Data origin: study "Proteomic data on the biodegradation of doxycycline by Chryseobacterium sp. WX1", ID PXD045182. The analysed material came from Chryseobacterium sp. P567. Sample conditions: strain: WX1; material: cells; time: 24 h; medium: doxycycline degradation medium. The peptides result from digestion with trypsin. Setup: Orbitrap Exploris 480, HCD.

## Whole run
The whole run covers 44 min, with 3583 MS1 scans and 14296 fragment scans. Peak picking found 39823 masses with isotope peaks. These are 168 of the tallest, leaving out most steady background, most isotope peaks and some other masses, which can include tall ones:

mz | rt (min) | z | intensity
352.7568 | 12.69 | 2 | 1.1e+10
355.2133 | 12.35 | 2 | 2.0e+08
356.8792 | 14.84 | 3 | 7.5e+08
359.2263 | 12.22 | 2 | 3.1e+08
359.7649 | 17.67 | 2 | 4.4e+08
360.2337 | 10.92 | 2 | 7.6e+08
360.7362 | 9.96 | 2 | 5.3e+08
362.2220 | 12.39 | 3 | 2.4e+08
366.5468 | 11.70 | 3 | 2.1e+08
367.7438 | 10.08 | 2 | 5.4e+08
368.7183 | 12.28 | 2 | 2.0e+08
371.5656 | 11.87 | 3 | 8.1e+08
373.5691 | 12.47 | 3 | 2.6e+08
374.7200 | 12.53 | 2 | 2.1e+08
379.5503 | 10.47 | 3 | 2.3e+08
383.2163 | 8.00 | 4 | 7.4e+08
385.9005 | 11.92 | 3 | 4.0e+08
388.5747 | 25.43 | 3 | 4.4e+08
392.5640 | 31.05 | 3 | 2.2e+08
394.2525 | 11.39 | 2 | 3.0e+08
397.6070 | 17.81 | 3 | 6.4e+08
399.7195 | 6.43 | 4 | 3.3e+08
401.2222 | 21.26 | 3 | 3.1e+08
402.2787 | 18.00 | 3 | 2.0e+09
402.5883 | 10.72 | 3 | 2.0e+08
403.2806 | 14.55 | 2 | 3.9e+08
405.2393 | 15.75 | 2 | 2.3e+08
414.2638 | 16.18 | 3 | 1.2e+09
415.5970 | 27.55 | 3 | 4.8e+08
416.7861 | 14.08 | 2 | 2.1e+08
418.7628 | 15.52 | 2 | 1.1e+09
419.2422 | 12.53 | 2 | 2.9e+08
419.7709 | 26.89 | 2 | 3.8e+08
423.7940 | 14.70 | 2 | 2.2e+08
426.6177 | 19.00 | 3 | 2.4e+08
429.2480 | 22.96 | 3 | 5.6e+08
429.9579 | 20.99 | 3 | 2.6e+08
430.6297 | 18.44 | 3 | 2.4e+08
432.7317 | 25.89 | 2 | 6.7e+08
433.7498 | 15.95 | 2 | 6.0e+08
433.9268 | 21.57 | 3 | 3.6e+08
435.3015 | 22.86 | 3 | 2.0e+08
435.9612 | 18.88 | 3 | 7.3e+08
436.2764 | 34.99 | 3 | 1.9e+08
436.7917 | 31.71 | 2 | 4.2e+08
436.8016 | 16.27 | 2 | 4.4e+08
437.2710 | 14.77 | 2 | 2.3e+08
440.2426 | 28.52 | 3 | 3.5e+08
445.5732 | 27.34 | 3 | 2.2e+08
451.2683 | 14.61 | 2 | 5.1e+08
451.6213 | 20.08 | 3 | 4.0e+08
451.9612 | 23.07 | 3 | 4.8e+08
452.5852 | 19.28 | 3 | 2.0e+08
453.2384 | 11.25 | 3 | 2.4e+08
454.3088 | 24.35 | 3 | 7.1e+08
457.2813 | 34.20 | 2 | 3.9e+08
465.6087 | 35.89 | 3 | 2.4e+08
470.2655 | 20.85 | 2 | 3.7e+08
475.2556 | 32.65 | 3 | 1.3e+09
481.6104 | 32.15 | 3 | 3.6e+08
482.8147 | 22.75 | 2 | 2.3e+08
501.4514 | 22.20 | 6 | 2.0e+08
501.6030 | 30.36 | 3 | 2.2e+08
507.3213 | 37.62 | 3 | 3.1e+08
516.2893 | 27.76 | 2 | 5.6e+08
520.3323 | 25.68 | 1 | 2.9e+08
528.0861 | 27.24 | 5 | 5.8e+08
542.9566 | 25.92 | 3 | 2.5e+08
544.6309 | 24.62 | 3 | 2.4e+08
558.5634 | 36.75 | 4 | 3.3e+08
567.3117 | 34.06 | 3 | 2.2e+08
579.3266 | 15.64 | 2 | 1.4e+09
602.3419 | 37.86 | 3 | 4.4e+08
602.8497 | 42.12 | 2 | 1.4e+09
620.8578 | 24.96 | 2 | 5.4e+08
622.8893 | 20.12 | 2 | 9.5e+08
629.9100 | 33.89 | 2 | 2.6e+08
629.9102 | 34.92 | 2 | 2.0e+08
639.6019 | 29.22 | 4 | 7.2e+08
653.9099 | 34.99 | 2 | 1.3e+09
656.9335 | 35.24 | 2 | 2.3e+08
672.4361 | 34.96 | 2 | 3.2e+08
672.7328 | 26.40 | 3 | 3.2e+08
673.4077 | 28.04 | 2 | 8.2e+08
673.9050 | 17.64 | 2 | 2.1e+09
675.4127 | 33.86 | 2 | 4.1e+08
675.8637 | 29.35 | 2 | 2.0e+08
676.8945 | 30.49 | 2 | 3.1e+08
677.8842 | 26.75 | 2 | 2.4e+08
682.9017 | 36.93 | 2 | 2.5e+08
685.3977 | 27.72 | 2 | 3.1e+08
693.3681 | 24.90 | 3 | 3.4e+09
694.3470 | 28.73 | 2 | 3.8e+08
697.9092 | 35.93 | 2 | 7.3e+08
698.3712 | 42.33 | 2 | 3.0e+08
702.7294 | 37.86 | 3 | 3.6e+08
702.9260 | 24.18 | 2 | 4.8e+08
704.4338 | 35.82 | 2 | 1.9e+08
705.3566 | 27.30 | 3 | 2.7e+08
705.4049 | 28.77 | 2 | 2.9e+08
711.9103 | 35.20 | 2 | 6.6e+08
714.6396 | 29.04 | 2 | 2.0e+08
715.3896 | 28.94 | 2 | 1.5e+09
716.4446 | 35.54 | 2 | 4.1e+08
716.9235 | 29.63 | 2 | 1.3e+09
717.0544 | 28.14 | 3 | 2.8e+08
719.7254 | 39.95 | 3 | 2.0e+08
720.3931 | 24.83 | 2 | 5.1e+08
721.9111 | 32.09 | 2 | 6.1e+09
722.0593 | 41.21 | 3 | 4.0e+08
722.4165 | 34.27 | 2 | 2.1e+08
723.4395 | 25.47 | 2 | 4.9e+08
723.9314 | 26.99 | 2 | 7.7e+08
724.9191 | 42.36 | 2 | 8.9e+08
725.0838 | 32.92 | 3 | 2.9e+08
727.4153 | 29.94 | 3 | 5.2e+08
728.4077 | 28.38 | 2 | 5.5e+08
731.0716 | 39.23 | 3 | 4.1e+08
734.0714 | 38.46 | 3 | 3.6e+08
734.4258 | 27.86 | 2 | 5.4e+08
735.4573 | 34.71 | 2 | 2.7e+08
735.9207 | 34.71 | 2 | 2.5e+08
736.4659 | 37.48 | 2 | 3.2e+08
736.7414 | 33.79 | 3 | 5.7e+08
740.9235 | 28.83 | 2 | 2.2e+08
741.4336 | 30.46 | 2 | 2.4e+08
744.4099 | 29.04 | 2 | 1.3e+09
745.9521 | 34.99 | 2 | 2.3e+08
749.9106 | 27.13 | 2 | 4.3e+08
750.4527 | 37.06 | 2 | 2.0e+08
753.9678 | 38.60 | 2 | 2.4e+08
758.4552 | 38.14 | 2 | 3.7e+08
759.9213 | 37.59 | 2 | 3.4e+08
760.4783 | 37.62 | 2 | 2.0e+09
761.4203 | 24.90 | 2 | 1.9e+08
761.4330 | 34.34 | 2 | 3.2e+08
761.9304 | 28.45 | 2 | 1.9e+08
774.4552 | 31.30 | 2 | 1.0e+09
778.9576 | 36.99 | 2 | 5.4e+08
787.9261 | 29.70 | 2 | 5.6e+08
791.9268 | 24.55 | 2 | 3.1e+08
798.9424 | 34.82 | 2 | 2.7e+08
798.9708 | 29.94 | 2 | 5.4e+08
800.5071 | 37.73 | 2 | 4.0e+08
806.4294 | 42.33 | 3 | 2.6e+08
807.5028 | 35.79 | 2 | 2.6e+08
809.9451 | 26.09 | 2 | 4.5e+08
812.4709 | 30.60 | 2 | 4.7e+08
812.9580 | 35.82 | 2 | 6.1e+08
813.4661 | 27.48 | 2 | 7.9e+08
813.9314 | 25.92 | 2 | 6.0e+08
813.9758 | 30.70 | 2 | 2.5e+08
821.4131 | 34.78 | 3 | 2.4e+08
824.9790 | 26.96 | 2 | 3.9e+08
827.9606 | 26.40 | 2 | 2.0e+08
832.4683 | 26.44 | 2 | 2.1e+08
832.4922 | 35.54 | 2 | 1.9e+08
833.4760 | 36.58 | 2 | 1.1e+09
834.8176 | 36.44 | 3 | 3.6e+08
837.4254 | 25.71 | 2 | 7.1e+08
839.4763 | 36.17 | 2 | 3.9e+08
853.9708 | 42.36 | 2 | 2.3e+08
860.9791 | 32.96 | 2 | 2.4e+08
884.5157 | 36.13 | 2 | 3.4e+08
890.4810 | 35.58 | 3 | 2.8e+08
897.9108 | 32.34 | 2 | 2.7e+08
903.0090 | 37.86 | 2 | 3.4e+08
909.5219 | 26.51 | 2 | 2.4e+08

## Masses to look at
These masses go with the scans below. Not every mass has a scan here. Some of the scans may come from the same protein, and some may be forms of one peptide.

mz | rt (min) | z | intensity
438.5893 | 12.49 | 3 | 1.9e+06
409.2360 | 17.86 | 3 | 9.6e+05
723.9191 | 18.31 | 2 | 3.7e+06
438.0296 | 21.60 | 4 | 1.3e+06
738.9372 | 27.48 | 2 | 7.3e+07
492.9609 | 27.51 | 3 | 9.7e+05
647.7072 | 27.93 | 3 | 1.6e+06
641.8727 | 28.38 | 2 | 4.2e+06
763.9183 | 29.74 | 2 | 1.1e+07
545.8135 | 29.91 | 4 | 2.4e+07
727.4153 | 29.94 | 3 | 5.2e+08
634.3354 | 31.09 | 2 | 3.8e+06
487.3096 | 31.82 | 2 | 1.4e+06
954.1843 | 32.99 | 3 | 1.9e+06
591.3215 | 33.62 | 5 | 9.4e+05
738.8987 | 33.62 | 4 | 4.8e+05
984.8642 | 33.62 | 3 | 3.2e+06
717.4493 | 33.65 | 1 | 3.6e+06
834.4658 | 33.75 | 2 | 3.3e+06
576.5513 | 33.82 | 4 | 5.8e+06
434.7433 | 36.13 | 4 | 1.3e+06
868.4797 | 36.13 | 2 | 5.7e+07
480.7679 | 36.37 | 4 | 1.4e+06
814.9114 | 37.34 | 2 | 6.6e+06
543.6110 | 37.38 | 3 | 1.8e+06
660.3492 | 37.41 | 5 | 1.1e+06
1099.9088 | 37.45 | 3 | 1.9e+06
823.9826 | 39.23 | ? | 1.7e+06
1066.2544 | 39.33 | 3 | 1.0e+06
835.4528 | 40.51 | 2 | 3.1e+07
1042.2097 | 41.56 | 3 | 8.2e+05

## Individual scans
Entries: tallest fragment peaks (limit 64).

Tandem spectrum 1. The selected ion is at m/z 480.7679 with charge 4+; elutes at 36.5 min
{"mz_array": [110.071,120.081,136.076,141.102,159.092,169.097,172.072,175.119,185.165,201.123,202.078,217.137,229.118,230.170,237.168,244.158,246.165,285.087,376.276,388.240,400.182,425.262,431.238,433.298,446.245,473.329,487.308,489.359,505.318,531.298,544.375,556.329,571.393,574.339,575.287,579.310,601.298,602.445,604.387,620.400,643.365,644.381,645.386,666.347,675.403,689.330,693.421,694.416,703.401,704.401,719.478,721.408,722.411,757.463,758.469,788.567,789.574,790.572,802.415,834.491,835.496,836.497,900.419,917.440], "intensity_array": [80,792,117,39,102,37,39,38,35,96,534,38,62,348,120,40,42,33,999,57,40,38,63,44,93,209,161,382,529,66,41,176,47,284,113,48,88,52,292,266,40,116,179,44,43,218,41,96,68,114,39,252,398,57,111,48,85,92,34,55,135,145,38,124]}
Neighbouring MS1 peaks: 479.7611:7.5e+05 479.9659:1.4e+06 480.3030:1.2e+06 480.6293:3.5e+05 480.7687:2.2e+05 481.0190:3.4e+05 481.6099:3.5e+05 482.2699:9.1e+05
Assignments: y1 at 376.276; y2 at 489.359; intact tag at 230.170; y3 at 620.400; b4 at 689.330; b6 at 917.440; b3 at 575.287; b2 at 446.245; int(DLNG) at 400.182; b6-NH3 at 900.419; b5 at 802.415
Sequence: (tmt)-TDENIDLNGVMLK(tmt)
Probability correct: 99%

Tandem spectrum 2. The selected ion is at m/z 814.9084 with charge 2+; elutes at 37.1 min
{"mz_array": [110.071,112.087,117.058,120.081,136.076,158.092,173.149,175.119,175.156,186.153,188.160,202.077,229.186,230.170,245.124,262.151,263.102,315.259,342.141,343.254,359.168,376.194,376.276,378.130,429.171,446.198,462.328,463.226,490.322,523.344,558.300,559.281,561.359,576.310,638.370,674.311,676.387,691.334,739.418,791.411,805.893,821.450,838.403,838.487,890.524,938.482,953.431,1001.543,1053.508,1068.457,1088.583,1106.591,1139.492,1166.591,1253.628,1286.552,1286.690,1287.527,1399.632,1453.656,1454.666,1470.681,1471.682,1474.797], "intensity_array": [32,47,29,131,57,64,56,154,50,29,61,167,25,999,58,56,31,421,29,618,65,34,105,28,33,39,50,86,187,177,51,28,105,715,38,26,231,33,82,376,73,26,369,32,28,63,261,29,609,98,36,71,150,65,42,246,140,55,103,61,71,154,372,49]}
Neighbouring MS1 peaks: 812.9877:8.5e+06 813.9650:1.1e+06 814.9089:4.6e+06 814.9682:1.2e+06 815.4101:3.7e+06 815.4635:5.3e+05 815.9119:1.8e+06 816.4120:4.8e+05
Assignments: intact tag at 230.170; y5 at 576.310; b1 at 343.254; b7 at 1053.508; a1 at 315.259; b5 at 791.411; y7 at 838.403; y8 at 953.431; y11 at 1286.552; b4 at 676.387; b2 at 490.322; y1 at 175.119; y10 at 1139.492; F immonium at 120.081; b3 at 561.359; y9 at 1068.457; y4 at 463.226; y3-NH3 at 359.168; b8 at 1166.591; y1-NH3 at 158.092; b6 at 938.482; y2-NH3 at 245.124; y2 at 262.151; y5-H2O at 558.300; a2 at 462.328; R-NH3 immonium at 112.087; b9 at 1253.628; y4-NH3 at 446.198; y3 at 376.194; y6 at 691.334; int(DF) at 263.102; int(DDF) at 378.130; y5-NH3 at 559.281; y6-NH3 at 674.311
Sequence: (tmt)-LFADDFDISNSR
Probability correct: 99%

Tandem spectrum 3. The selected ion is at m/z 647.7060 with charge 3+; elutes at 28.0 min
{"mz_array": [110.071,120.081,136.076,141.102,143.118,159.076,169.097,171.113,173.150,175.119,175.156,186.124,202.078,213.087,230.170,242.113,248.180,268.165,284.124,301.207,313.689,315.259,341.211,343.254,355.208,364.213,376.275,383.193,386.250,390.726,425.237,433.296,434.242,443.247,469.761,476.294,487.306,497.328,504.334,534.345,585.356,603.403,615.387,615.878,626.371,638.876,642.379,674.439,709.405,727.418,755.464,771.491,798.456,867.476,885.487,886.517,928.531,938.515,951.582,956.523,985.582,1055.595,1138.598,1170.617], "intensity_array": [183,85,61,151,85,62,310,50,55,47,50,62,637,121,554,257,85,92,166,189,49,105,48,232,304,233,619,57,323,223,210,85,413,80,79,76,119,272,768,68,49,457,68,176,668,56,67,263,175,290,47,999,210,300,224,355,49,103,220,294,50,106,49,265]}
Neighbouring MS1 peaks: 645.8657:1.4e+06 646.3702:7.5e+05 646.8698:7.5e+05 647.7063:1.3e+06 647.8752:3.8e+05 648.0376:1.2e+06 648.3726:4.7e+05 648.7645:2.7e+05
Assignments: y5 at 771.491; y2 at 504.334; b4 at 626.371; y1 at 376.275; intact tag at 230.170; y3 at 603.403; y6 at 886.517; y5^2 at 386.250; int(PA) at 169.097; b7-H2O at 867.476; b8 at 956.523; b5 at 727.418; b3 at 497.328; b10 at 1170.617; y4 at 674.439; b7 at 885.487; b6 at 798.456; b1 at 301.207; b5-H2O at 709.405; int(DPA) at 284.124; int(PA-CO) at 141.102; int(DP) at 213.087; y2-NH3 at 487.306; b9 at 1055.595; b8-H2O at 938.515; int(PAV) at 268.165; int(AV-CO) at 143.118; int(AS) at 159.076; int(AVDP) at 383.193; int(AV) at 171.113; y7 at 985.582; a8 at 928.531
Sequence: (tmt)-APVETASAVDPAVQK(tmt)
Probability correct: 99%

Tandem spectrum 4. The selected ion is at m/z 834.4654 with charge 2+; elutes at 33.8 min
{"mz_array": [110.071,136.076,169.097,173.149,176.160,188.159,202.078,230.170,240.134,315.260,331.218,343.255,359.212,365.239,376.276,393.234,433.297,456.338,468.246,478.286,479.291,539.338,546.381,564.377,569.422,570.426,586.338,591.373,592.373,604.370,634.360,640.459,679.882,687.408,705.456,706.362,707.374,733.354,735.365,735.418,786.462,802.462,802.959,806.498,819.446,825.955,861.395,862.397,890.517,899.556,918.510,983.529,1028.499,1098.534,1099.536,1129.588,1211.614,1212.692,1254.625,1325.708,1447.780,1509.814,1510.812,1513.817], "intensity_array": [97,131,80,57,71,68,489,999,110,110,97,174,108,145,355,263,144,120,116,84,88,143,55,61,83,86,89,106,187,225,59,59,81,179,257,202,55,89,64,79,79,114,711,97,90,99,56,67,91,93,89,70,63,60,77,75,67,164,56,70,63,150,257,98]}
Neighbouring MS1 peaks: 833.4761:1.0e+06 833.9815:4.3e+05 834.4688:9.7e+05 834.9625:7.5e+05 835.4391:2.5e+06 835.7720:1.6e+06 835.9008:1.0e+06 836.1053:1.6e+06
Assignments: intact tag at 230.170; y1 at 376.276; y2 at 539.338; Y immonium at 136.076; b1 at 359.212; p-NH3^2 at 825.955; a1 at 331.218; b6 at 899.556; b3 at 586.338; b5 at 786.462; b8 at 1129.588; y6 at 983.529
Sequence: (tmt)-ELNVTLDDYK(tmt)
Probability correct: 90%

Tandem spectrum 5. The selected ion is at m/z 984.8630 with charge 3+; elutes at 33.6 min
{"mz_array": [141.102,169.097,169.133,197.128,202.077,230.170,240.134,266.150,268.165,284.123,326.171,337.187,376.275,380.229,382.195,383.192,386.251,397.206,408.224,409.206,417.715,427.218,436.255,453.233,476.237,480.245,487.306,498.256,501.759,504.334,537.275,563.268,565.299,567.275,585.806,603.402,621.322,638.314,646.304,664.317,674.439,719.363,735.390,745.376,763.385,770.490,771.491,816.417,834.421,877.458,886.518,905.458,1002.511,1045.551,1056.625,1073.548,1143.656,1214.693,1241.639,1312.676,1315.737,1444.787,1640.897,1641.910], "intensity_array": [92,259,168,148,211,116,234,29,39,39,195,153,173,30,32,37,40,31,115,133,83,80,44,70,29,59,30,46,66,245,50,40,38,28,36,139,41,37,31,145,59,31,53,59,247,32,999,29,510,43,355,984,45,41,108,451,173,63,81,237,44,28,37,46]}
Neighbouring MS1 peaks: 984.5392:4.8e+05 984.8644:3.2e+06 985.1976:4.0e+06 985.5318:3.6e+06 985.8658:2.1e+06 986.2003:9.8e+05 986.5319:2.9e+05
Relative to scan 3, the neutral mass is about 1011.47 Da heavier. The peaks in common include that scan's y1, y2, y3, y4, y5, y5^2 and y6. Moved by the same mass: that scan's b1 to 1312.676 (b12 here).
Assignments: y5 at 771.491; b7 at 905.458; b6 at 834.421; b9 at 1073.548; y6 at 886.518; int(AP) at 169.097; b5 at 763.385; y2 at 504.334; b12 at 1312.676; int(AAP) at 240.134; int(PVE) at 326.171; y1 at 376.275; y9 at 1143.656; int(PV-CO) at 169.133; int(APAP) at 337.187; int(PV) at 197.128; b4 at 664.317; y3 at 603.402; intact tag at 230.170; int(PAPAA) at 408.224; y8 at 1056.625; int(AP-CO) at 141.102; b11 at 1241.639; int(PVET) at 427.218; y10 at 1214.693; y4 at 674.439; b5-H2O at 745.376; a5 at 735.390; int(PVETA) at 498.256; y14 13C at 1641.910; b8 at 1002.511; int(PAAPV) at 436.255; y11 at 1315.737; a9 at 1045.551; y5^2 at 386.251; b3 at 563.268; int(DPA) at 284.123; int(APV) at 268.165; int(PAAPVE) at 565.299; int(AVDP) at 383.192; y14 at 1640.897; b4-H2O at 646.304; int(APVE) at 397.206; y2-NH3 at 487.306; b2 at 476.237; int(PAP) at 266.150; b6-H2O at 816.417; y12 at 1444.787
Sequence: (tmt)-DMSTVAAPAPAAPVETASAVDPAVQK(tmt)
Probability correct: 99%

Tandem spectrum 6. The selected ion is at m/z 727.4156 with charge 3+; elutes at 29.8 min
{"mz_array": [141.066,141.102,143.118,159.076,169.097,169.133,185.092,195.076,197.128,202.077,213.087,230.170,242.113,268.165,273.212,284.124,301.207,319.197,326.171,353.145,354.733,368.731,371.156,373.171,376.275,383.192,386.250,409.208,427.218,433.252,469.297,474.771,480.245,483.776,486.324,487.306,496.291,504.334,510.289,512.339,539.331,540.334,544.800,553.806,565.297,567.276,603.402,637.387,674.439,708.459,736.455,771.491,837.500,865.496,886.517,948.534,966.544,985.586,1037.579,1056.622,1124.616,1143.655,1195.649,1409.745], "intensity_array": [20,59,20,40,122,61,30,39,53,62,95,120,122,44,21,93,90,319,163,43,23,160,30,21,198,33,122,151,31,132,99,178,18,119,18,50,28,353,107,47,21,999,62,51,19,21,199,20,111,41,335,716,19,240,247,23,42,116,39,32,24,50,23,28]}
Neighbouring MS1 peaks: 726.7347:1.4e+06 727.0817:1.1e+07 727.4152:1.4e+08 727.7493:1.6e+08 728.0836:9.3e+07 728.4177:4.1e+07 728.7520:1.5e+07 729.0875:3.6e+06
Against scan 3, this peptide measures about 239.13 Da heavier. Shared peaks include scan 3's y1, y2, y3, y4, y5, y5^2, y6 and y7. Shifted by that mass: scan 3's b3 to 736.455 (b6 here), b4 to 865.496 (b7 here), b5 to 966.544 (b8 here), b6 to 1037.579 (b9 here), b7 to 1124.616 (b10 here).
Assignments: b4 at 540.334; y5 at 771.491; y2 at 504.334; b6 at 736.455; y6 at 886.517; b7 at 865.496; y3 at 603.402; y1 at 376.275; int(PVE) at 326.171; y5^2 at 386.250; int(PA) at 169.097; intact tag at 230.170; y7 at 985.586; y4 at 674.439; b3 at 469.297; int(DP) at 213.087; int(DPA) at 284.124; b1 at 301.207; int(PV-CO) at 169.133; int(PA-CO) at 141.102; int(PV) at 197.128; y2-NH3 at 487.306; y9 at 1143.655; a4 at 512.339; int(APV) at 268.165; b8 at 966.544; a6 at 708.459; int(AS) at 159.076; b9 at 1037.579; int(AVDP) at 383.192; y8 at 1056.622; int(PVET) at 427.218; int(DP-CO) at 185.092; b13 at 1409.745; b10 at 1124.616; b8-H2O at 948.534; b11 at 1195.649; a1 at 273.212; int(SAVD) at 373.171; int(AS-H2O) at 141.066; b5 at 637.387; a7 at 837.500; int(PAAPVE) at 565.297; y2-H2O at 486.324
Sequence: (tmt)-APAAPVETASAVDPAVQK(tmt)
Probability correct: 99%

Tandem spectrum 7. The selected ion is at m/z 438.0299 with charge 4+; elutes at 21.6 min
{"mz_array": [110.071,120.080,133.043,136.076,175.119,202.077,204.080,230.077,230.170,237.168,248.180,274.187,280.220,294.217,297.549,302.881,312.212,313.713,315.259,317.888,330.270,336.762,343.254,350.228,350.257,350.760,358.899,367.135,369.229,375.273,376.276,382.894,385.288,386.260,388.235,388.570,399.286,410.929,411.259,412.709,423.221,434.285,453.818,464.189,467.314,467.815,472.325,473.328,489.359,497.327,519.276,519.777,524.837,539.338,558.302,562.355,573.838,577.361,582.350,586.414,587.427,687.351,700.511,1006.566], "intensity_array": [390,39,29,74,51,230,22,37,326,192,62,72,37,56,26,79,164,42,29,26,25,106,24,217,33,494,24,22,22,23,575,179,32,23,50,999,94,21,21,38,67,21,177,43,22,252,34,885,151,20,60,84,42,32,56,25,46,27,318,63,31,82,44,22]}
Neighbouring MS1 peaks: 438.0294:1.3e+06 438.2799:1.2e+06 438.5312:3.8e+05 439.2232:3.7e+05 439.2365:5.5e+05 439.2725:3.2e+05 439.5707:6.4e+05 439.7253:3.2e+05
Assignments: b6^3 at 388.570; y2 at 473.328; y1 at 376.276; b2^2 at 350.760; H immonium at 110.071; intact tag at 230.170; b6^2 at 582.350; b4^2 at 467.815; b5^3 at 350.228; y2^2 at 237.168; b4^3 at 312.212; b3^2 at 399.286; y3 at 586.414; b1^2 at 294.217; y8^3 at 388.235; b6-NH3^2 at 573.838; b2 at 700.511; int(PHND) at 464.189; b5^2 at 524.837; int(ND) at 230.077; b1 at 587.427; int(HND) at 367.135
Sequence: (tmt)-K(tmt)IPHNDLPK(tmt)
Probability correct: 95%

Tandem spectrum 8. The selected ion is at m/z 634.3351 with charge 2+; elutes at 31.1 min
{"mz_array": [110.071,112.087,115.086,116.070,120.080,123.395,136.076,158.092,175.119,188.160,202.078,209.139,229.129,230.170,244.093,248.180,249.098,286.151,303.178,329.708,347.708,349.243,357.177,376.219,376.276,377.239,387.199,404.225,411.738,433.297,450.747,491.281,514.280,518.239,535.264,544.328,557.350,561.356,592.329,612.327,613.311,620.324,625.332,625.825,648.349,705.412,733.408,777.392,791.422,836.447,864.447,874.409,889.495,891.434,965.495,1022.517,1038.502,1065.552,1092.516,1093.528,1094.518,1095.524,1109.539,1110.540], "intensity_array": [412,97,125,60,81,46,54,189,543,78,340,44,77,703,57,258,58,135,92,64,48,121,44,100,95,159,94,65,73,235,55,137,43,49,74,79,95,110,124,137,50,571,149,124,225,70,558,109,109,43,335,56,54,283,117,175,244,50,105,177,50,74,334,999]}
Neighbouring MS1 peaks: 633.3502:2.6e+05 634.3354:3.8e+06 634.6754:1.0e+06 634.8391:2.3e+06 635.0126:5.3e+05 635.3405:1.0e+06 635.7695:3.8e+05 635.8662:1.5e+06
Assignments: intact tag at 230.170; b3 at 620.324; b4 at 733.408; y1 at 175.119; b5 at 864.447; y8 at 891.434; y6 at 648.349; y1-NH3 at 158.092; b7 at 1022.517; b1 at 377.239; p-H2O^2 at 625.332; b2 at 491.281; y3-NH3 at 286.151; p-NH3^2 at 625.825; a3 at 592.329; a1 at 349.243; b6 at 965.495; y7 at 777.392; R-NH3 immonium at 112.087; y4-NH3 at 387.199; y3 at 303.178; F immonium at 120.080; y2-NH3 at 229.129; y5 at 535.264; a4 at 705.412; y4 at 404.225; int(NE) at 244.093; y8-NH3 at 874.409; y5-NH3 at 518.239; int(NEL) at 357.177; a5 at 836.447
Sequence: (tmt)-FNELMTGAR
Probability correct: 99%

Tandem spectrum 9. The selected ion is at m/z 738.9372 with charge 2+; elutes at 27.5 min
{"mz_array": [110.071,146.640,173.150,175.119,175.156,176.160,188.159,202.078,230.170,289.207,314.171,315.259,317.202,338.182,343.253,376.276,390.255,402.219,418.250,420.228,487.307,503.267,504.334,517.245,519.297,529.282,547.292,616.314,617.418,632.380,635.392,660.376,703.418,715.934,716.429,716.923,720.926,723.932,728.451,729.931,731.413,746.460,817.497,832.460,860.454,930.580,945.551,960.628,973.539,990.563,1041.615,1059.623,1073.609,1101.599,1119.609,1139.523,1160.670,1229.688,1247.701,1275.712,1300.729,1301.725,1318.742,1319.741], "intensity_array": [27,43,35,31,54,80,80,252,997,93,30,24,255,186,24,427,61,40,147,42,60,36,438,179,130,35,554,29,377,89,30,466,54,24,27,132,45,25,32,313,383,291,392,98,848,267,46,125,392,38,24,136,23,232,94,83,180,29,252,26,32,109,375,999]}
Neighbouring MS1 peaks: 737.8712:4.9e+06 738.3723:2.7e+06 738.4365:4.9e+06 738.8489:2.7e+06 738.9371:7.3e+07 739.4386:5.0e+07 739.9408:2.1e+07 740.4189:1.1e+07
Assignments: intact tag at 230.170; b6 at 860.454; b3 at 547.292; b4 at 660.376; y2 at 504.334; y1 at 376.276; b7 at 973.539; y5 at 817.497; b5 at 731.413; y3 at 617.418; p-H2O^2 at 729.931; y4 at 746.460; y6 at 930.580; b1 at 317.202; b8 at 1101.599; y8 at 1160.670; b2 at 418.250; y7 at 1059.623; a3 at 519.297; a6 at 832.460; a1 at 289.207; a4 at 632.380; a2 at 390.255; y2-NH3 at 487.307; a5 at 703.418; a7 at 945.551; b3-H2O at 529.282; y4-H2O at 728.451; int(ELA) at 314.171; y7-H2O at 1041.615; a8 at 1073.609
Sequence: (tmt)-STELAEIQK(tmt)
Probability correct: 99%

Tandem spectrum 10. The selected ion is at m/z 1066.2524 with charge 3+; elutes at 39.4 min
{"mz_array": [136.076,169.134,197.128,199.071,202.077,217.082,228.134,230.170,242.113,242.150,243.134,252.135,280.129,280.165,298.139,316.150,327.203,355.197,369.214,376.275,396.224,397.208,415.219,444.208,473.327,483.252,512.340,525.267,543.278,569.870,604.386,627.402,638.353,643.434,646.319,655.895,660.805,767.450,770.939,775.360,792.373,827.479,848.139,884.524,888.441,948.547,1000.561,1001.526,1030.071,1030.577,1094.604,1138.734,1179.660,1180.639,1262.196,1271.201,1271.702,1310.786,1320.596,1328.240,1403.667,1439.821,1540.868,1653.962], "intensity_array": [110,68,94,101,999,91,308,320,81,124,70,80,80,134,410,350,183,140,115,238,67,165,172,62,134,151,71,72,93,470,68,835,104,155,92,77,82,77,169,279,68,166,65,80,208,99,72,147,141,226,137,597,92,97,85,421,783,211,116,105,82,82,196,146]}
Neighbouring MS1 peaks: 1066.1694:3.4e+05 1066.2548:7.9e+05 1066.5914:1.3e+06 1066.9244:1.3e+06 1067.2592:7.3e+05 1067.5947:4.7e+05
Assignments: y4 at 627.402; y20^2 13C at 1271.702; y7 at 1138.734; y7^2 at 569.870; y20^2 at 1271.201; b3-H2O at 298.139; b3 at 316.150; intact tag at 230.170; int(VQ) at 228.134; y1 at 376.275; y15^2 13C at 1030.577; y9 at 1310.786; y11 at 1540.868; int(VVQ) at 327.203; b4 at 415.219; y11^2 at 770.939; y12^2 at 827.479; b4-H2O at 397.208; int(PSGLQ) at 483.252; y12 at 1653.962; y15^2 at 1030.071; int(LPSG) at 355.197; y2 at 473.327; int(QL) at 242.150; Y immonium at 136.076; b6-H2O at 638.353; b2-H2O at 199.071; y14^2 at 948.547; b5 at 543.278; int(PSGLQY) at 646.319; b2 at 217.082; y20-H2O^2 at 1262.196; y10 at 1439.821; int(PSG) at 242.113; int(PGP) at 252.135; y9^2 at 655.895; b5-H2O at 525.267; y3-H2O at 512.340; int(EI) at 243.134
Sequence: ESVVQLPSGLQYEIITEGDGPK(tmt)PGPK(tmt)
Probability correct: 99%

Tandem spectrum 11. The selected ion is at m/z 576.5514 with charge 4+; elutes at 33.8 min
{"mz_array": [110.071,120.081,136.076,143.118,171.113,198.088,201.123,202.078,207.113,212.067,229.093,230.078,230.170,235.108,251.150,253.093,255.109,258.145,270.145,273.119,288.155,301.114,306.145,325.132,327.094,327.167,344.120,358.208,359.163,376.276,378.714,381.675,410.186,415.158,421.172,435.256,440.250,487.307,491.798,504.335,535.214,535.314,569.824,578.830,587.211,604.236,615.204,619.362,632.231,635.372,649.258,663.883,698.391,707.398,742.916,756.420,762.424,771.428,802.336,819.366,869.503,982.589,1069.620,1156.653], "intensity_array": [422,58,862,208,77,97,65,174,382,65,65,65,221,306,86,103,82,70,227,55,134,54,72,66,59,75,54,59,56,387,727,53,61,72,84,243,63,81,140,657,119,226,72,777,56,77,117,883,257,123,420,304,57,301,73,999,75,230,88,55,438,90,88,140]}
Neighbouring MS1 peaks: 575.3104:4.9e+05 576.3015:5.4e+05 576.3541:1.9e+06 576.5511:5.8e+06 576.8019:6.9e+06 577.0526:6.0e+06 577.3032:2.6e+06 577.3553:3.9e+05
Assignments: y4 at 756.420; y3 at 619.362; Y immonium at 136.076; y8^2 at 578.830; y4^2 at 378.714; y2 at 504.335; y5 at 869.503; H immonium at 110.071; b6 at 649.258; y1 at 376.276; a2 at 207.113; b2 at 235.108; y10^2 at 663.883; y11^2 at 707.398; b6-NH3 at 632.231; y5^2 at 435.256; y13^2 at 771.428; int(ISS-H2O) at 270.145; y7^2 at 535.314; intact tag at 230.170; int(LG-CO) at 143.118; y6^2 at 491.798; y8 at 1156.653; int(ISS) at 288.155; y9^2 at 635.372; b5 at 535.214; int(HD) at 253.093; y6 at 982.589; y7 at 1069.620; b8-NH3 at 802.336; int(LH) at 251.150; b4 at 421.172; y2-NH3 at 487.307; int(LG) at 171.113; y13-H2O^2 at 762.424; y12^2 at 742.916; int(ADNN) at 415.158; y8-H2O^2 at 569.824; b3 at 306.145; int(SGI) at 258.145; int(NN) at 229.093; int(IS) at 201.123; int(DN) at 230.078; y11-H2O^2 at 698.391; b8 at 819.366; int(GASG) at 273.119; int(ADN) at 301.114; int(DNN) at 344.120
Sequence: YAADNNLGASGISSLLHDQK(tmt)
Probability correct: 99%

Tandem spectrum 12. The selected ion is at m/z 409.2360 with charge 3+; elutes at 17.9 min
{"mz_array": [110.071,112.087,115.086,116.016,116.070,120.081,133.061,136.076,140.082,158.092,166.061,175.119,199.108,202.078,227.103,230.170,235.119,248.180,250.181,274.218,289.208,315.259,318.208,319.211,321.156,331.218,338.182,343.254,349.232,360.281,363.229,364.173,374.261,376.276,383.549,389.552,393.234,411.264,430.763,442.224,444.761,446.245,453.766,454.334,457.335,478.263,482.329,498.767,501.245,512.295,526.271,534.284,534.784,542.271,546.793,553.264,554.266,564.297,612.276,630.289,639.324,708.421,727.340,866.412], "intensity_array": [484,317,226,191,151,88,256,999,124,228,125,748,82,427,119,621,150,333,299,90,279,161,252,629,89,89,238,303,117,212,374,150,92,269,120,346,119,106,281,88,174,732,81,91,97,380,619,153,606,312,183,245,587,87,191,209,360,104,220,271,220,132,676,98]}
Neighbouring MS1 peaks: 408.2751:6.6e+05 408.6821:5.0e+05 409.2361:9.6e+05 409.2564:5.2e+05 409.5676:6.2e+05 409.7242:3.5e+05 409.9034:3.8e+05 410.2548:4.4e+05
Assignments: Y immonium at 136.076; y1 at 175.119; y5 at 727.340; intact tag at 230.170; b2-NH3 at 482.329; y3 at 501.245; b4^2 at 363.229; R-NH3 immonium at 112.087; b1 at 343.254; b2^2 at 250.181; y4 at 630.289; y2 at 338.182; y1-NH3 at 158.092; y4-H2O at 612.276; b5^2 at 444.761; a1 at 315.259; y5^2 at 364.173; b4-NH3 at 708.421; y6-NH3 at 866.412; y2-NH3 at 321.156; y6^2 at 442.224
Sequence: (tmt)-IRPEYYR
Probability correct: 95%

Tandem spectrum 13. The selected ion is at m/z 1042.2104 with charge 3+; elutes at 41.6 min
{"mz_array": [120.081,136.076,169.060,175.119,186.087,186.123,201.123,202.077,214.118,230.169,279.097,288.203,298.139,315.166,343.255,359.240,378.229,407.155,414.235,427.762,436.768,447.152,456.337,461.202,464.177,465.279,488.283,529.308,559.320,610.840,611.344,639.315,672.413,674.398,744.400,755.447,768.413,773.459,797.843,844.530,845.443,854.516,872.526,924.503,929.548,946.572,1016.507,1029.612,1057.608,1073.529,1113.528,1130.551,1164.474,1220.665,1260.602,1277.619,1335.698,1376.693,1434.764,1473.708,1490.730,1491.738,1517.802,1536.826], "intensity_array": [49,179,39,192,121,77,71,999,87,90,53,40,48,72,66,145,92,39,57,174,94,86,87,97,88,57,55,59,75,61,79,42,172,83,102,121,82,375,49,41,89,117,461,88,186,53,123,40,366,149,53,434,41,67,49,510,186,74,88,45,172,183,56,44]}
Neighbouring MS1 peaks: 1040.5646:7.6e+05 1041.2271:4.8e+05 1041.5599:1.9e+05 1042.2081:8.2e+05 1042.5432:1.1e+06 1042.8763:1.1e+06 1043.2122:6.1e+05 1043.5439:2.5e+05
Assignments: y13 at 1277.619; b6 at 872.526; y12 at 1130.551; b5 at 773.459; b8 at 1057.608; y1 at 175.119; b7 at 929.548; b10 at 1335.698; y15 13C at 1491.738; Y immonium at 136.076; b4 at 672.413; y15 at 1490.730; y11 at 1073.529; y3 at 359.240; y10 at 1016.507; int(GQ) at 186.087; b5-H2O at 755.447; b6-H2O at 854.516; y7 at 744.400; intact tag at 230.169; y8 at 845.443; b11 at 1434.764; int(GQYD) at 464.177; int(VN) at 214.118; b2 at 456.337; int(VN-CO) at 186.123; y5 at 559.320; y14 at 1376.693; int(TVN) at 315.166; int(LS) at 201.123; b9 at 1220.665; b1 at 343.255; int(VTVN) at 414.235; b12-H2O at 1517.802; y4 at 488.283; int(YD) at 279.097; y12-NH3 at 1113.528; y13-NH3 at 1260.602; F immonium at 120.081; y15-NH3 at 1473.708; y13^2 at 639.315; a6 at 844.530; y2 at 288.203; a8 at 1029.612; int(QYD) at 407.155
Sequence: (tmt)-ILSETVGQYDVTVNVFGGGNTGQAEAIR
Probability correct: 99%

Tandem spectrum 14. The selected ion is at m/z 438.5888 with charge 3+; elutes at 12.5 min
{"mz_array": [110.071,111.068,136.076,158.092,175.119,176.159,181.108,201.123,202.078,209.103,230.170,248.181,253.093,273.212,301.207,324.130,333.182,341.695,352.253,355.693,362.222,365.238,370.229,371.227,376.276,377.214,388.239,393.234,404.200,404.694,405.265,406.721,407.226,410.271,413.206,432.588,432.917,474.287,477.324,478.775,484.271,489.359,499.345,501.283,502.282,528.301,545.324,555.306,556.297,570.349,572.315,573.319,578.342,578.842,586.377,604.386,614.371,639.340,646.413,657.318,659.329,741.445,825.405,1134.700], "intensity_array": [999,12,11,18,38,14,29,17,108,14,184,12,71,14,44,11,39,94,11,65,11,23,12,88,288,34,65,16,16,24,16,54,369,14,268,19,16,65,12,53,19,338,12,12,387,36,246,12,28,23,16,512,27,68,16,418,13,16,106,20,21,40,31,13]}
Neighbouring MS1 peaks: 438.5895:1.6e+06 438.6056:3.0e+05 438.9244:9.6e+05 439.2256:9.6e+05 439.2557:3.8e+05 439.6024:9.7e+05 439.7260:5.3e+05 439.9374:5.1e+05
Assignments: H immonium at 110.071; b4 at 573.319; y3 at 604.386; b3 at 502.282; y2 at 489.359; y1 at 376.276; b6^2 at 413.206; a4 at 545.324; intact tag at 230.170; y4^2 at 371.227; int(HD) at 253.093; b5^2 at 355.693; b2 at 388.239; a3 at 474.287; b1 at 301.207; y4 at 741.445; b6 at 825.405; int(AH-CO) at 181.108; b4-NH3 at 556.297; b6-NH3^2 at 404.694; b3-H2O at 484.271; p-H2O^3 at 432.588; y3-H2O at 586.377; b6-H2O^2 at 404.200; p-NH3^3 at 432.917; int(AH) at 209.103; a1 at 273.212; b2-H2O at 370.229; b4-H2O at 555.306; int(AHD) at 324.130; y4-H2O^2 at 362.222
Sequence: (tmt)-ASNAHDIK(tmt)
Probability correct: 95%

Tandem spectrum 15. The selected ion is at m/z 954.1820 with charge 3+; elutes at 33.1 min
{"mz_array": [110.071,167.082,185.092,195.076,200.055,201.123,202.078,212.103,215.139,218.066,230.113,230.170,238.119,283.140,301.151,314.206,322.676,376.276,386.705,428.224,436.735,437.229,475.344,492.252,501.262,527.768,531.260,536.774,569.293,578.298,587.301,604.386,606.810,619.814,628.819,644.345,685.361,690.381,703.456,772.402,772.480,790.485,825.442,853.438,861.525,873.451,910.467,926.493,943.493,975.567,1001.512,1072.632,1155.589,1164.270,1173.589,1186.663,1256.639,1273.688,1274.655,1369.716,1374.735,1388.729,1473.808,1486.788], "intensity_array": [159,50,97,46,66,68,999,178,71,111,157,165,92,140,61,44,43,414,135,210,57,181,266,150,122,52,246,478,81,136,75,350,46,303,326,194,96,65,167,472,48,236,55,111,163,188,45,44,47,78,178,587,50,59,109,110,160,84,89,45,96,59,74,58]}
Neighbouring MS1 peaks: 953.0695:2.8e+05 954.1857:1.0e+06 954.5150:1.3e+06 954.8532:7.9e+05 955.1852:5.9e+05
Assignments: b5 at 772.402; y1 at 376.276; y3 at 604.386; y2 at 475.344; b3 at 531.260; y5 at 790.485; b4 at 644.345; b6 at 873.451; int(NP) at 212.103; b7 at 1001.512; y4 at 703.456; intact tag at 230.170; y6 at 861.525; b10-H2O at 1256.639; int(QT) at 230.113; int(PNA) at 283.140; y9 at 1186.663; b9 at 1173.589; y11 at 1374.735; y10 at 1273.688; y7 at 975.567; y12 at 1473.808; int(TI) at 215.139; int(VT) at 201.123; int(TQA) at 301.151; b12 at 1486.788; b9-H2O at 1155.589; y5-H2O at 772.480; b11-H2O at 1369.716; int(TIV) at 314.206
Sequence: (tmt)-DADLQTQATTIVTSNPNASVEVK(tmt)
Probability correct: 99%

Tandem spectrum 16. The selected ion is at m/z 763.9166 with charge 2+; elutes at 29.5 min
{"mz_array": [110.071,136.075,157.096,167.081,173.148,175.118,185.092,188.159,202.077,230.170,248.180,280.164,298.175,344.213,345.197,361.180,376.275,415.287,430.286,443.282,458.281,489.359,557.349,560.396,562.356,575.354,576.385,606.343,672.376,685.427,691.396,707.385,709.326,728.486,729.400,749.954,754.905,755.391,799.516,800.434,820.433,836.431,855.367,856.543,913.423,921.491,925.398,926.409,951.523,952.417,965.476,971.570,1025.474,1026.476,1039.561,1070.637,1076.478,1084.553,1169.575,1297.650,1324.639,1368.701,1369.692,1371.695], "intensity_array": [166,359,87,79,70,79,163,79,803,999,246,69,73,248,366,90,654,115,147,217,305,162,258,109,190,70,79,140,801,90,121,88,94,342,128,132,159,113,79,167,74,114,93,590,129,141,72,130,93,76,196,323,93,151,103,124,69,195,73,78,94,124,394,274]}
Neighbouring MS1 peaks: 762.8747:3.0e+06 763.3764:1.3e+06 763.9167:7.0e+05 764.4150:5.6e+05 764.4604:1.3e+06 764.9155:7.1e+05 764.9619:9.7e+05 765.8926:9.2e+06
Assignments: intact tag at 230.170; y1 at 376.275; Y immonium at 136.075; b1 at 344.213; b2 at 443.282; b6 at 965.476; y6 at 1084.553; y2 at 562.356; p-H2O^2 at 754.905; y5 at 921.491; b3 at 606.343; y3 at 691.396; a2 at 415.287; b5 at 836.431; p-NH3^2 at 755.391; b4 at 707.385; y4 at 820.433
Sequence: (tmt)-NVYTEEWK(tmt)
Probability correct: 99%

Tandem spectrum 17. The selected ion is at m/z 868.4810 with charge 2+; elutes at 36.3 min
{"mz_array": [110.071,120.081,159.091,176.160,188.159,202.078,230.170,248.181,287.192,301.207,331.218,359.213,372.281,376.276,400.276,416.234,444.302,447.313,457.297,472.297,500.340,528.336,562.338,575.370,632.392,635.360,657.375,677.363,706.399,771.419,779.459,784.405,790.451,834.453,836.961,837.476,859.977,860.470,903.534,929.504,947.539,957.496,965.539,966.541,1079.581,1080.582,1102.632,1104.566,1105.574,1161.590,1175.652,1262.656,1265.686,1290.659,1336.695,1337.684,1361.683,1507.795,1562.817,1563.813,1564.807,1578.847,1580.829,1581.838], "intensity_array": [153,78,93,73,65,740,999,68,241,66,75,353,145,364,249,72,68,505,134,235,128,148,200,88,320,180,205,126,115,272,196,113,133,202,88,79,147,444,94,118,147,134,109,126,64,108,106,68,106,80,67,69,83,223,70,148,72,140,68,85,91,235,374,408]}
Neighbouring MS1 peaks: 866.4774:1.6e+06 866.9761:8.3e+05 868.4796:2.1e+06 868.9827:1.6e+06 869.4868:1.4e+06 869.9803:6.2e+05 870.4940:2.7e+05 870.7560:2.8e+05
Assignments: intact tag at 230.170; y2 at 447.313; y1 at 376.276; y4 at 632.392; b6 at 771.419; b2 at 400.276; b1 at 287.192; b5 at 657.375; y5 at 779.459; b4 at 528.336; a2 at 372.281; b7 at 957.496; b3 at 457.297; a4 at 500.340; y6 13C at 966.541; a7 at 929.504; y6 at 965.539; W immonium at 159.091; y3 at 575.370; b9 at 1161.590; F immonium at 120.081; y10 at 1336.695; b8 at 1104.566; y7 at 1079.581
Sequence: (tmt)-GLGAENWFGQAK(tmt)
Probability correct: 99%

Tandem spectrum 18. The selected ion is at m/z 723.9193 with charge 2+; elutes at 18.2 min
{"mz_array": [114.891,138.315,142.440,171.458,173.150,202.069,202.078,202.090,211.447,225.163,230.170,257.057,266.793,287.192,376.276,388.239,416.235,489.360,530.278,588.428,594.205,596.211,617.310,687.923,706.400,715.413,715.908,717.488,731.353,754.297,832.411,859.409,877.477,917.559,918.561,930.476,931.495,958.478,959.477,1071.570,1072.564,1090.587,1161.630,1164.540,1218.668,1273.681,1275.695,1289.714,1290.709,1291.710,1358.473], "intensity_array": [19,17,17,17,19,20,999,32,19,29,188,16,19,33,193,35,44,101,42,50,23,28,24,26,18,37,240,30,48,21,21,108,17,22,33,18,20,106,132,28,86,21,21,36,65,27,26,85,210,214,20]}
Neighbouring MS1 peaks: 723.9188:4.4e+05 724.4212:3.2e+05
Assignments: y1 at 376.276; intact tag at 230.170; b6 at 859.409; b7 at 958.478; y2 at 489.360; y3 at 588.428; b5 at 731.353; b2 at 416.235; b3 at 530.278; p-NH3^2 at 715.413; a2 at 388.239; b1 at 287.192; b8 at 1071.570; b4 at 617.310; y6 at 917.559
Sequence: (tmt)-GENSNQVIK(tmt)
Probability correct: 98%

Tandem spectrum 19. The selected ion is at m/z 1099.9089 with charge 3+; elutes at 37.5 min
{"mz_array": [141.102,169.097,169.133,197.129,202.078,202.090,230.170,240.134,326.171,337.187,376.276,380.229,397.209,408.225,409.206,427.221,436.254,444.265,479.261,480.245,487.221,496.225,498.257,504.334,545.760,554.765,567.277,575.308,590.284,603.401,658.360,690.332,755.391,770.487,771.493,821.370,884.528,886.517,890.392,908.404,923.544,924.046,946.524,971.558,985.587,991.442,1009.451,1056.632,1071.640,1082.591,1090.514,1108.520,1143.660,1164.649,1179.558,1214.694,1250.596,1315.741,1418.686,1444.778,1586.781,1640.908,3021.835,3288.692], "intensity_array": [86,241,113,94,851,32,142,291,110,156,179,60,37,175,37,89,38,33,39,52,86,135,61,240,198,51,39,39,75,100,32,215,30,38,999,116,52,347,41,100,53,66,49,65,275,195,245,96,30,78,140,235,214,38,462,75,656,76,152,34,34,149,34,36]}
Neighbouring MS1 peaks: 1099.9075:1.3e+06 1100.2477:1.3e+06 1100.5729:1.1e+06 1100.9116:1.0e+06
Against scan 5, this peptide measures about 345.14 Da heavier. Shared peaks include scan 5's y5, y6, y8, y9, y10, y11, y12 and y14. Moved by the same mass: scan 5's b2 to 821.370 (b5 here), b3 to 908.404 (b6 here), b4 to 1009.451 (b7 here), b5 to 1108.520 (b8 here), b6 to 1179.558 (b9 here).
Assignments: y5 at 771.493; b10 at 1250.596; b9 at 1179.558; y6 at 886.517; int(AAP) at 240.134; y7 at 985.587; b7 at 1009.451; int(AP) at 169.097; y2 at 504.334; b8 at 1108.520; b4 at 690.332; y9 at 1143.660; b7-H2O at 991.442; y1 at 376.276; int(PAPAA) at 408.225; int(APAP) at 337.187; b12 at 1418.686; y14 at 1640.908; intact tag at 230.170; b8-H2O at 1090.514; b5 at 821.370; int(PV-CO) at 169.133; int(PVE) at 326.171; y3 at 603.401; b6 at 908.404; y8 at 1056.632; int(PV) at 197.129; int(PVET) at 427.221; int(AP-CO) at 141.102; y11 at 1315.741; y10 at 1214.694; int(PVETA) at 498.257; b6-H2O at 890.392; b3 at 575.308; int(PAAPV) at 436.254; int(APVE) at 397.209; y12 at 1444.778; b14 at 1586.781; b2 at 444.265
Sequence: (tmt)-DVMDMSTVAAPAPAAPVETASAVDPAVQK(tmt)
Probability correct: 99%

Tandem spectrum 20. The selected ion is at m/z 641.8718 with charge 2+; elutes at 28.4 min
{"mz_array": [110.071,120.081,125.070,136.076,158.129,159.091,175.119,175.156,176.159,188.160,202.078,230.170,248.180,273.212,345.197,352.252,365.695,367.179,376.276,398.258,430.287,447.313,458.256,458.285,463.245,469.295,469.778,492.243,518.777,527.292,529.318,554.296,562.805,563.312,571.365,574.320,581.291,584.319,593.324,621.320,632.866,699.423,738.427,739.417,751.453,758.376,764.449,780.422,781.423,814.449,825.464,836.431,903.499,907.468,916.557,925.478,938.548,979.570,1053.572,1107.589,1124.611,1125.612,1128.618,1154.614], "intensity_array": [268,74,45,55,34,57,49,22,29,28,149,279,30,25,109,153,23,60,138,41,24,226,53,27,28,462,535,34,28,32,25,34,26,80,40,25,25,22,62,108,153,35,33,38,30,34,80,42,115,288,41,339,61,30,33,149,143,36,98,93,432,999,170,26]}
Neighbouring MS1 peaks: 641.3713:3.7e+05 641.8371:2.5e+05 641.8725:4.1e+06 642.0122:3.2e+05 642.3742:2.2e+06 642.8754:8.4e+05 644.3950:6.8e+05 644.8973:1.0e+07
Assignments: -
Sequence: no confident match

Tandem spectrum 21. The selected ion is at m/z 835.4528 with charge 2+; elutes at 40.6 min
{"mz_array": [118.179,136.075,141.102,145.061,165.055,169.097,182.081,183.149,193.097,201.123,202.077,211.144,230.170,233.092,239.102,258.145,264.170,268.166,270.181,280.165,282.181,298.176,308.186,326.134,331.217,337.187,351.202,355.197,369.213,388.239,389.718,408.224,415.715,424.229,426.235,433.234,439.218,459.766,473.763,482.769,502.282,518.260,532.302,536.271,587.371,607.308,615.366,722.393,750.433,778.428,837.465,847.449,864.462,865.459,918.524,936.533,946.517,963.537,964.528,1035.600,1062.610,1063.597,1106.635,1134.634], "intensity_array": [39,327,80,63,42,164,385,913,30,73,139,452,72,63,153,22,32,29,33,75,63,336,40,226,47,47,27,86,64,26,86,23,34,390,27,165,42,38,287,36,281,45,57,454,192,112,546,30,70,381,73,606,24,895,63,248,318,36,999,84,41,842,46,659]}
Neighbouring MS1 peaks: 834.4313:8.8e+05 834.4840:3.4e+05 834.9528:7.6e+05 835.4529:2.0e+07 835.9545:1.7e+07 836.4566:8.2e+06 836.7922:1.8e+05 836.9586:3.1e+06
Assignments: b7 at 964.528; int(PI-CO) at 183.149; b6 at 865.459; b8 at 1063.597; b9 at 1134.634; b6-H2O at 847.449; b4 at 615.366; y5 at 536.271; int(PI) at 211.144; y1 at 182.081; b5 at 778.428; int(PIS) at 298.176; Y immonium at 136.075; b7-H2O at 946.517; b3 at 502.282; a7 at 936.533; y3 at 326.134; a4 at 587.371; int(AP) at 169.097; y2 at 239.102; y6 at 607.308; int(PISG) at 355.197; a8 at 1035.600; int(AP-CO) at 141.102; int(PIS-H2O) at 280.165; int(IS) at 201.123; a6 at 837.465; intact tag at 230.170; a5 at 750.433; int(APIS) at 369.213; int(SG) at 145.061; int(API) at 282.181; b1 at 331.217; a9 at 1106.635; y5-H2O at 518.260; y4 at 439.218; int(VVA) at 270.181; int(VAP) at 268.166; b2 at 388.239; int(ISG) at 258.145
Sequence: (tmt)-TGNIYSVVAPISGY
Probability correct: 99%

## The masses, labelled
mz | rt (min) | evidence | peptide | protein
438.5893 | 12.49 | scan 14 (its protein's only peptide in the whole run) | (tmt)-ASNAHDIK(tmt) | NUDIX domain-containing protein (A0A411DSW7) (rests on one peptide)
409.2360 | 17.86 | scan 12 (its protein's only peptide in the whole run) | (tmt)-IRPEYYR | Uncharacterized protein (A0A4U8VP28) (rests on one peptide)
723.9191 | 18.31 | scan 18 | (tmt)-GENSNQVIK(tmt) | CusA/CzcA family heavy metal efflux RND transporter (A0AAD0YVE4)
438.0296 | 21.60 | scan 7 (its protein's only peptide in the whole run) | (tmt)-K(tmt)IPHNDLPK(tmt) | Spore protein YkvP/CgeB glycosyl transferase-like domain-containing protein (A0A411DHW5) (rests on one peptide)
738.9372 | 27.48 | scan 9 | (tmt)-STELAEIQK(tmt) | Efflux RND transporter periplasmic adaptor subunit (A0A411DI33)
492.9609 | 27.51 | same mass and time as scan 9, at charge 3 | (tmt)-STELAEIQK(tmt) | Efflux RND transporter periplasmic adaptor subunit (A0A411DI33)
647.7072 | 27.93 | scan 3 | (tmt)-APVETASAVDPAVQK(tmt) | BON domain-containing protein (A0A411DJK4)
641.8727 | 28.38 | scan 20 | unknown | -
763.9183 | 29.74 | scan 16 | (tmt)-NVYTEEWK(tmt) | CusA/CzcA family heavy metal efflux RND transporter (A0AAD0YVE4)
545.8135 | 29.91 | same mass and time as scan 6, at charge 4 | (tmt)-APAAPVETASAVDPAVQK(tmt) | BON domain-containing protein (A0A411DJK4)
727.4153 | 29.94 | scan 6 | (tmt)-APAAPVETASAVDPAVQK(tmt) | BON domain-containing protein (A0A411DJK4)
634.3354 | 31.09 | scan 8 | (tmt)-FNELMTGAR | CusA/CzcA family heavy metal efflux RND transporter (A0AAD0YVE4)
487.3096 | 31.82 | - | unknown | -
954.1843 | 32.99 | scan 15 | (tmt)-DADLQTQATTIVTSNPNASVEVK(tmt) | BON domain-containing protein (A0A411DJK4)
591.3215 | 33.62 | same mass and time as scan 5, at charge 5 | (tmt)-DMSTVAAPAPAAPVETASAVDPAVQK(tmt) | BON domain-containing protein (A0A411DJK4)
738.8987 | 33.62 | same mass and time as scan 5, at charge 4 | (tmt)-DMSTVAAPAPAAPVETASAVDPAVQK(tmt) | BON domain-containing protein (A0A411DJK4)
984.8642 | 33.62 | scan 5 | (tmt)-DMSTVAAPAPAAPVETASAVDPAVQK(tmt) | BON domain-containing protein (A0A411DJK4)
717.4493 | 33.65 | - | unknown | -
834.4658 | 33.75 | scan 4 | (tmt)-ELNVTLDDYK(tmt) | histidine kinase (A0A411DRG7)
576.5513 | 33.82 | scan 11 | YAADNNLGASGISSLLHDQK(tmt) | a variant or close relative of DUF937 domain-containing protein (A0AAD1DWT8)
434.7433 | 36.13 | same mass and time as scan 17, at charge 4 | (tmt)-GLGAENWFGQAK(tmt) | DUF937 domain-containing protein (A0AAD1DWT8)
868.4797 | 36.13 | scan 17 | (tmt)-GLGAENWFGQAK(tmt) | DUF937 domain-containing protein (A0AAD1DWT8)
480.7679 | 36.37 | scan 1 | (tmt)-TDENIDLNGVMLK(tmt) | DUF937 domain-containing protein (A0AAD1DWT8)
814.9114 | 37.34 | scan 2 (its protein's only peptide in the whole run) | (tmt)-LFADDFDISNSR | mutY (rests on one peptide)
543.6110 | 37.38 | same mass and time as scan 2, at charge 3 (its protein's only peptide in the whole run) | (tmt)-LFADDFDISNSR | mutY (rests on one peptide)
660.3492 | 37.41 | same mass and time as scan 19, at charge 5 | (tmt)-DVMDMSTVAAPAPAAPVETASAVDPAVQK(tmt) | BON domain-containing protein (A0A411DJK4)
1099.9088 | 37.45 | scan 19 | (tmt)-DVMDMSTVAAPAPAAPVETASAVDPAVQK(tmt) | BON domain-containing protein (A0A411DJK4)
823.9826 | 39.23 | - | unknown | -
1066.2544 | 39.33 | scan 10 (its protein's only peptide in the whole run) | ESVVQLPSGLQYEIITEGDGPK(tmt)PGPK(tmt) | Peptidyl-prolyl cis-trans isomerase (A0A411DPS7) (rests on one peptide)
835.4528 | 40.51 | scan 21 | (tmt)-TGNIYSVVAPISGY | Efflux RND transporter periplasmic adaptor subunit (A0A411DI33)
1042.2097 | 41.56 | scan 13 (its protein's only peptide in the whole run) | (tmt)-ILSETVGQYDVTVNVFGGGNTGQAEAIR | rpsI (rests on one peptide)

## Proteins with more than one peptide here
- Scans 1, 11 and 17: 3 peptides of DUF937 domain-containing protein (EG352_21835, A0AAD1DWT8, Chryseobacterium indologenes) or of its close relatives.
- Scans 3, 5, 6, 15 and 19: 5 peptides of BON domain-containing protein (EU348_04810, A0A411DJK4, Chryseobacterium indologenes). These scans cover residues 27-49 and 80-108 of its 162 residues.
- Scans 8, 16 and 18: 3 peptides of CusA/CzcA family heavy metal efflux RND transporter (EG352_07705, A0AAD0YVE4, Chryseobacterium indologenes). These scans cover residues 298-306, 675-683 and 1142-1149 of its 1447 residues.
- Scans 9 and 21: 2 peptides of Efflux RND transporter periplasmic adaptor subunit (EU348_02270, A0A411DI33, Chryseobacterium indologenes). These scans cover residues 102-110 and 171-184 of its 361 residues.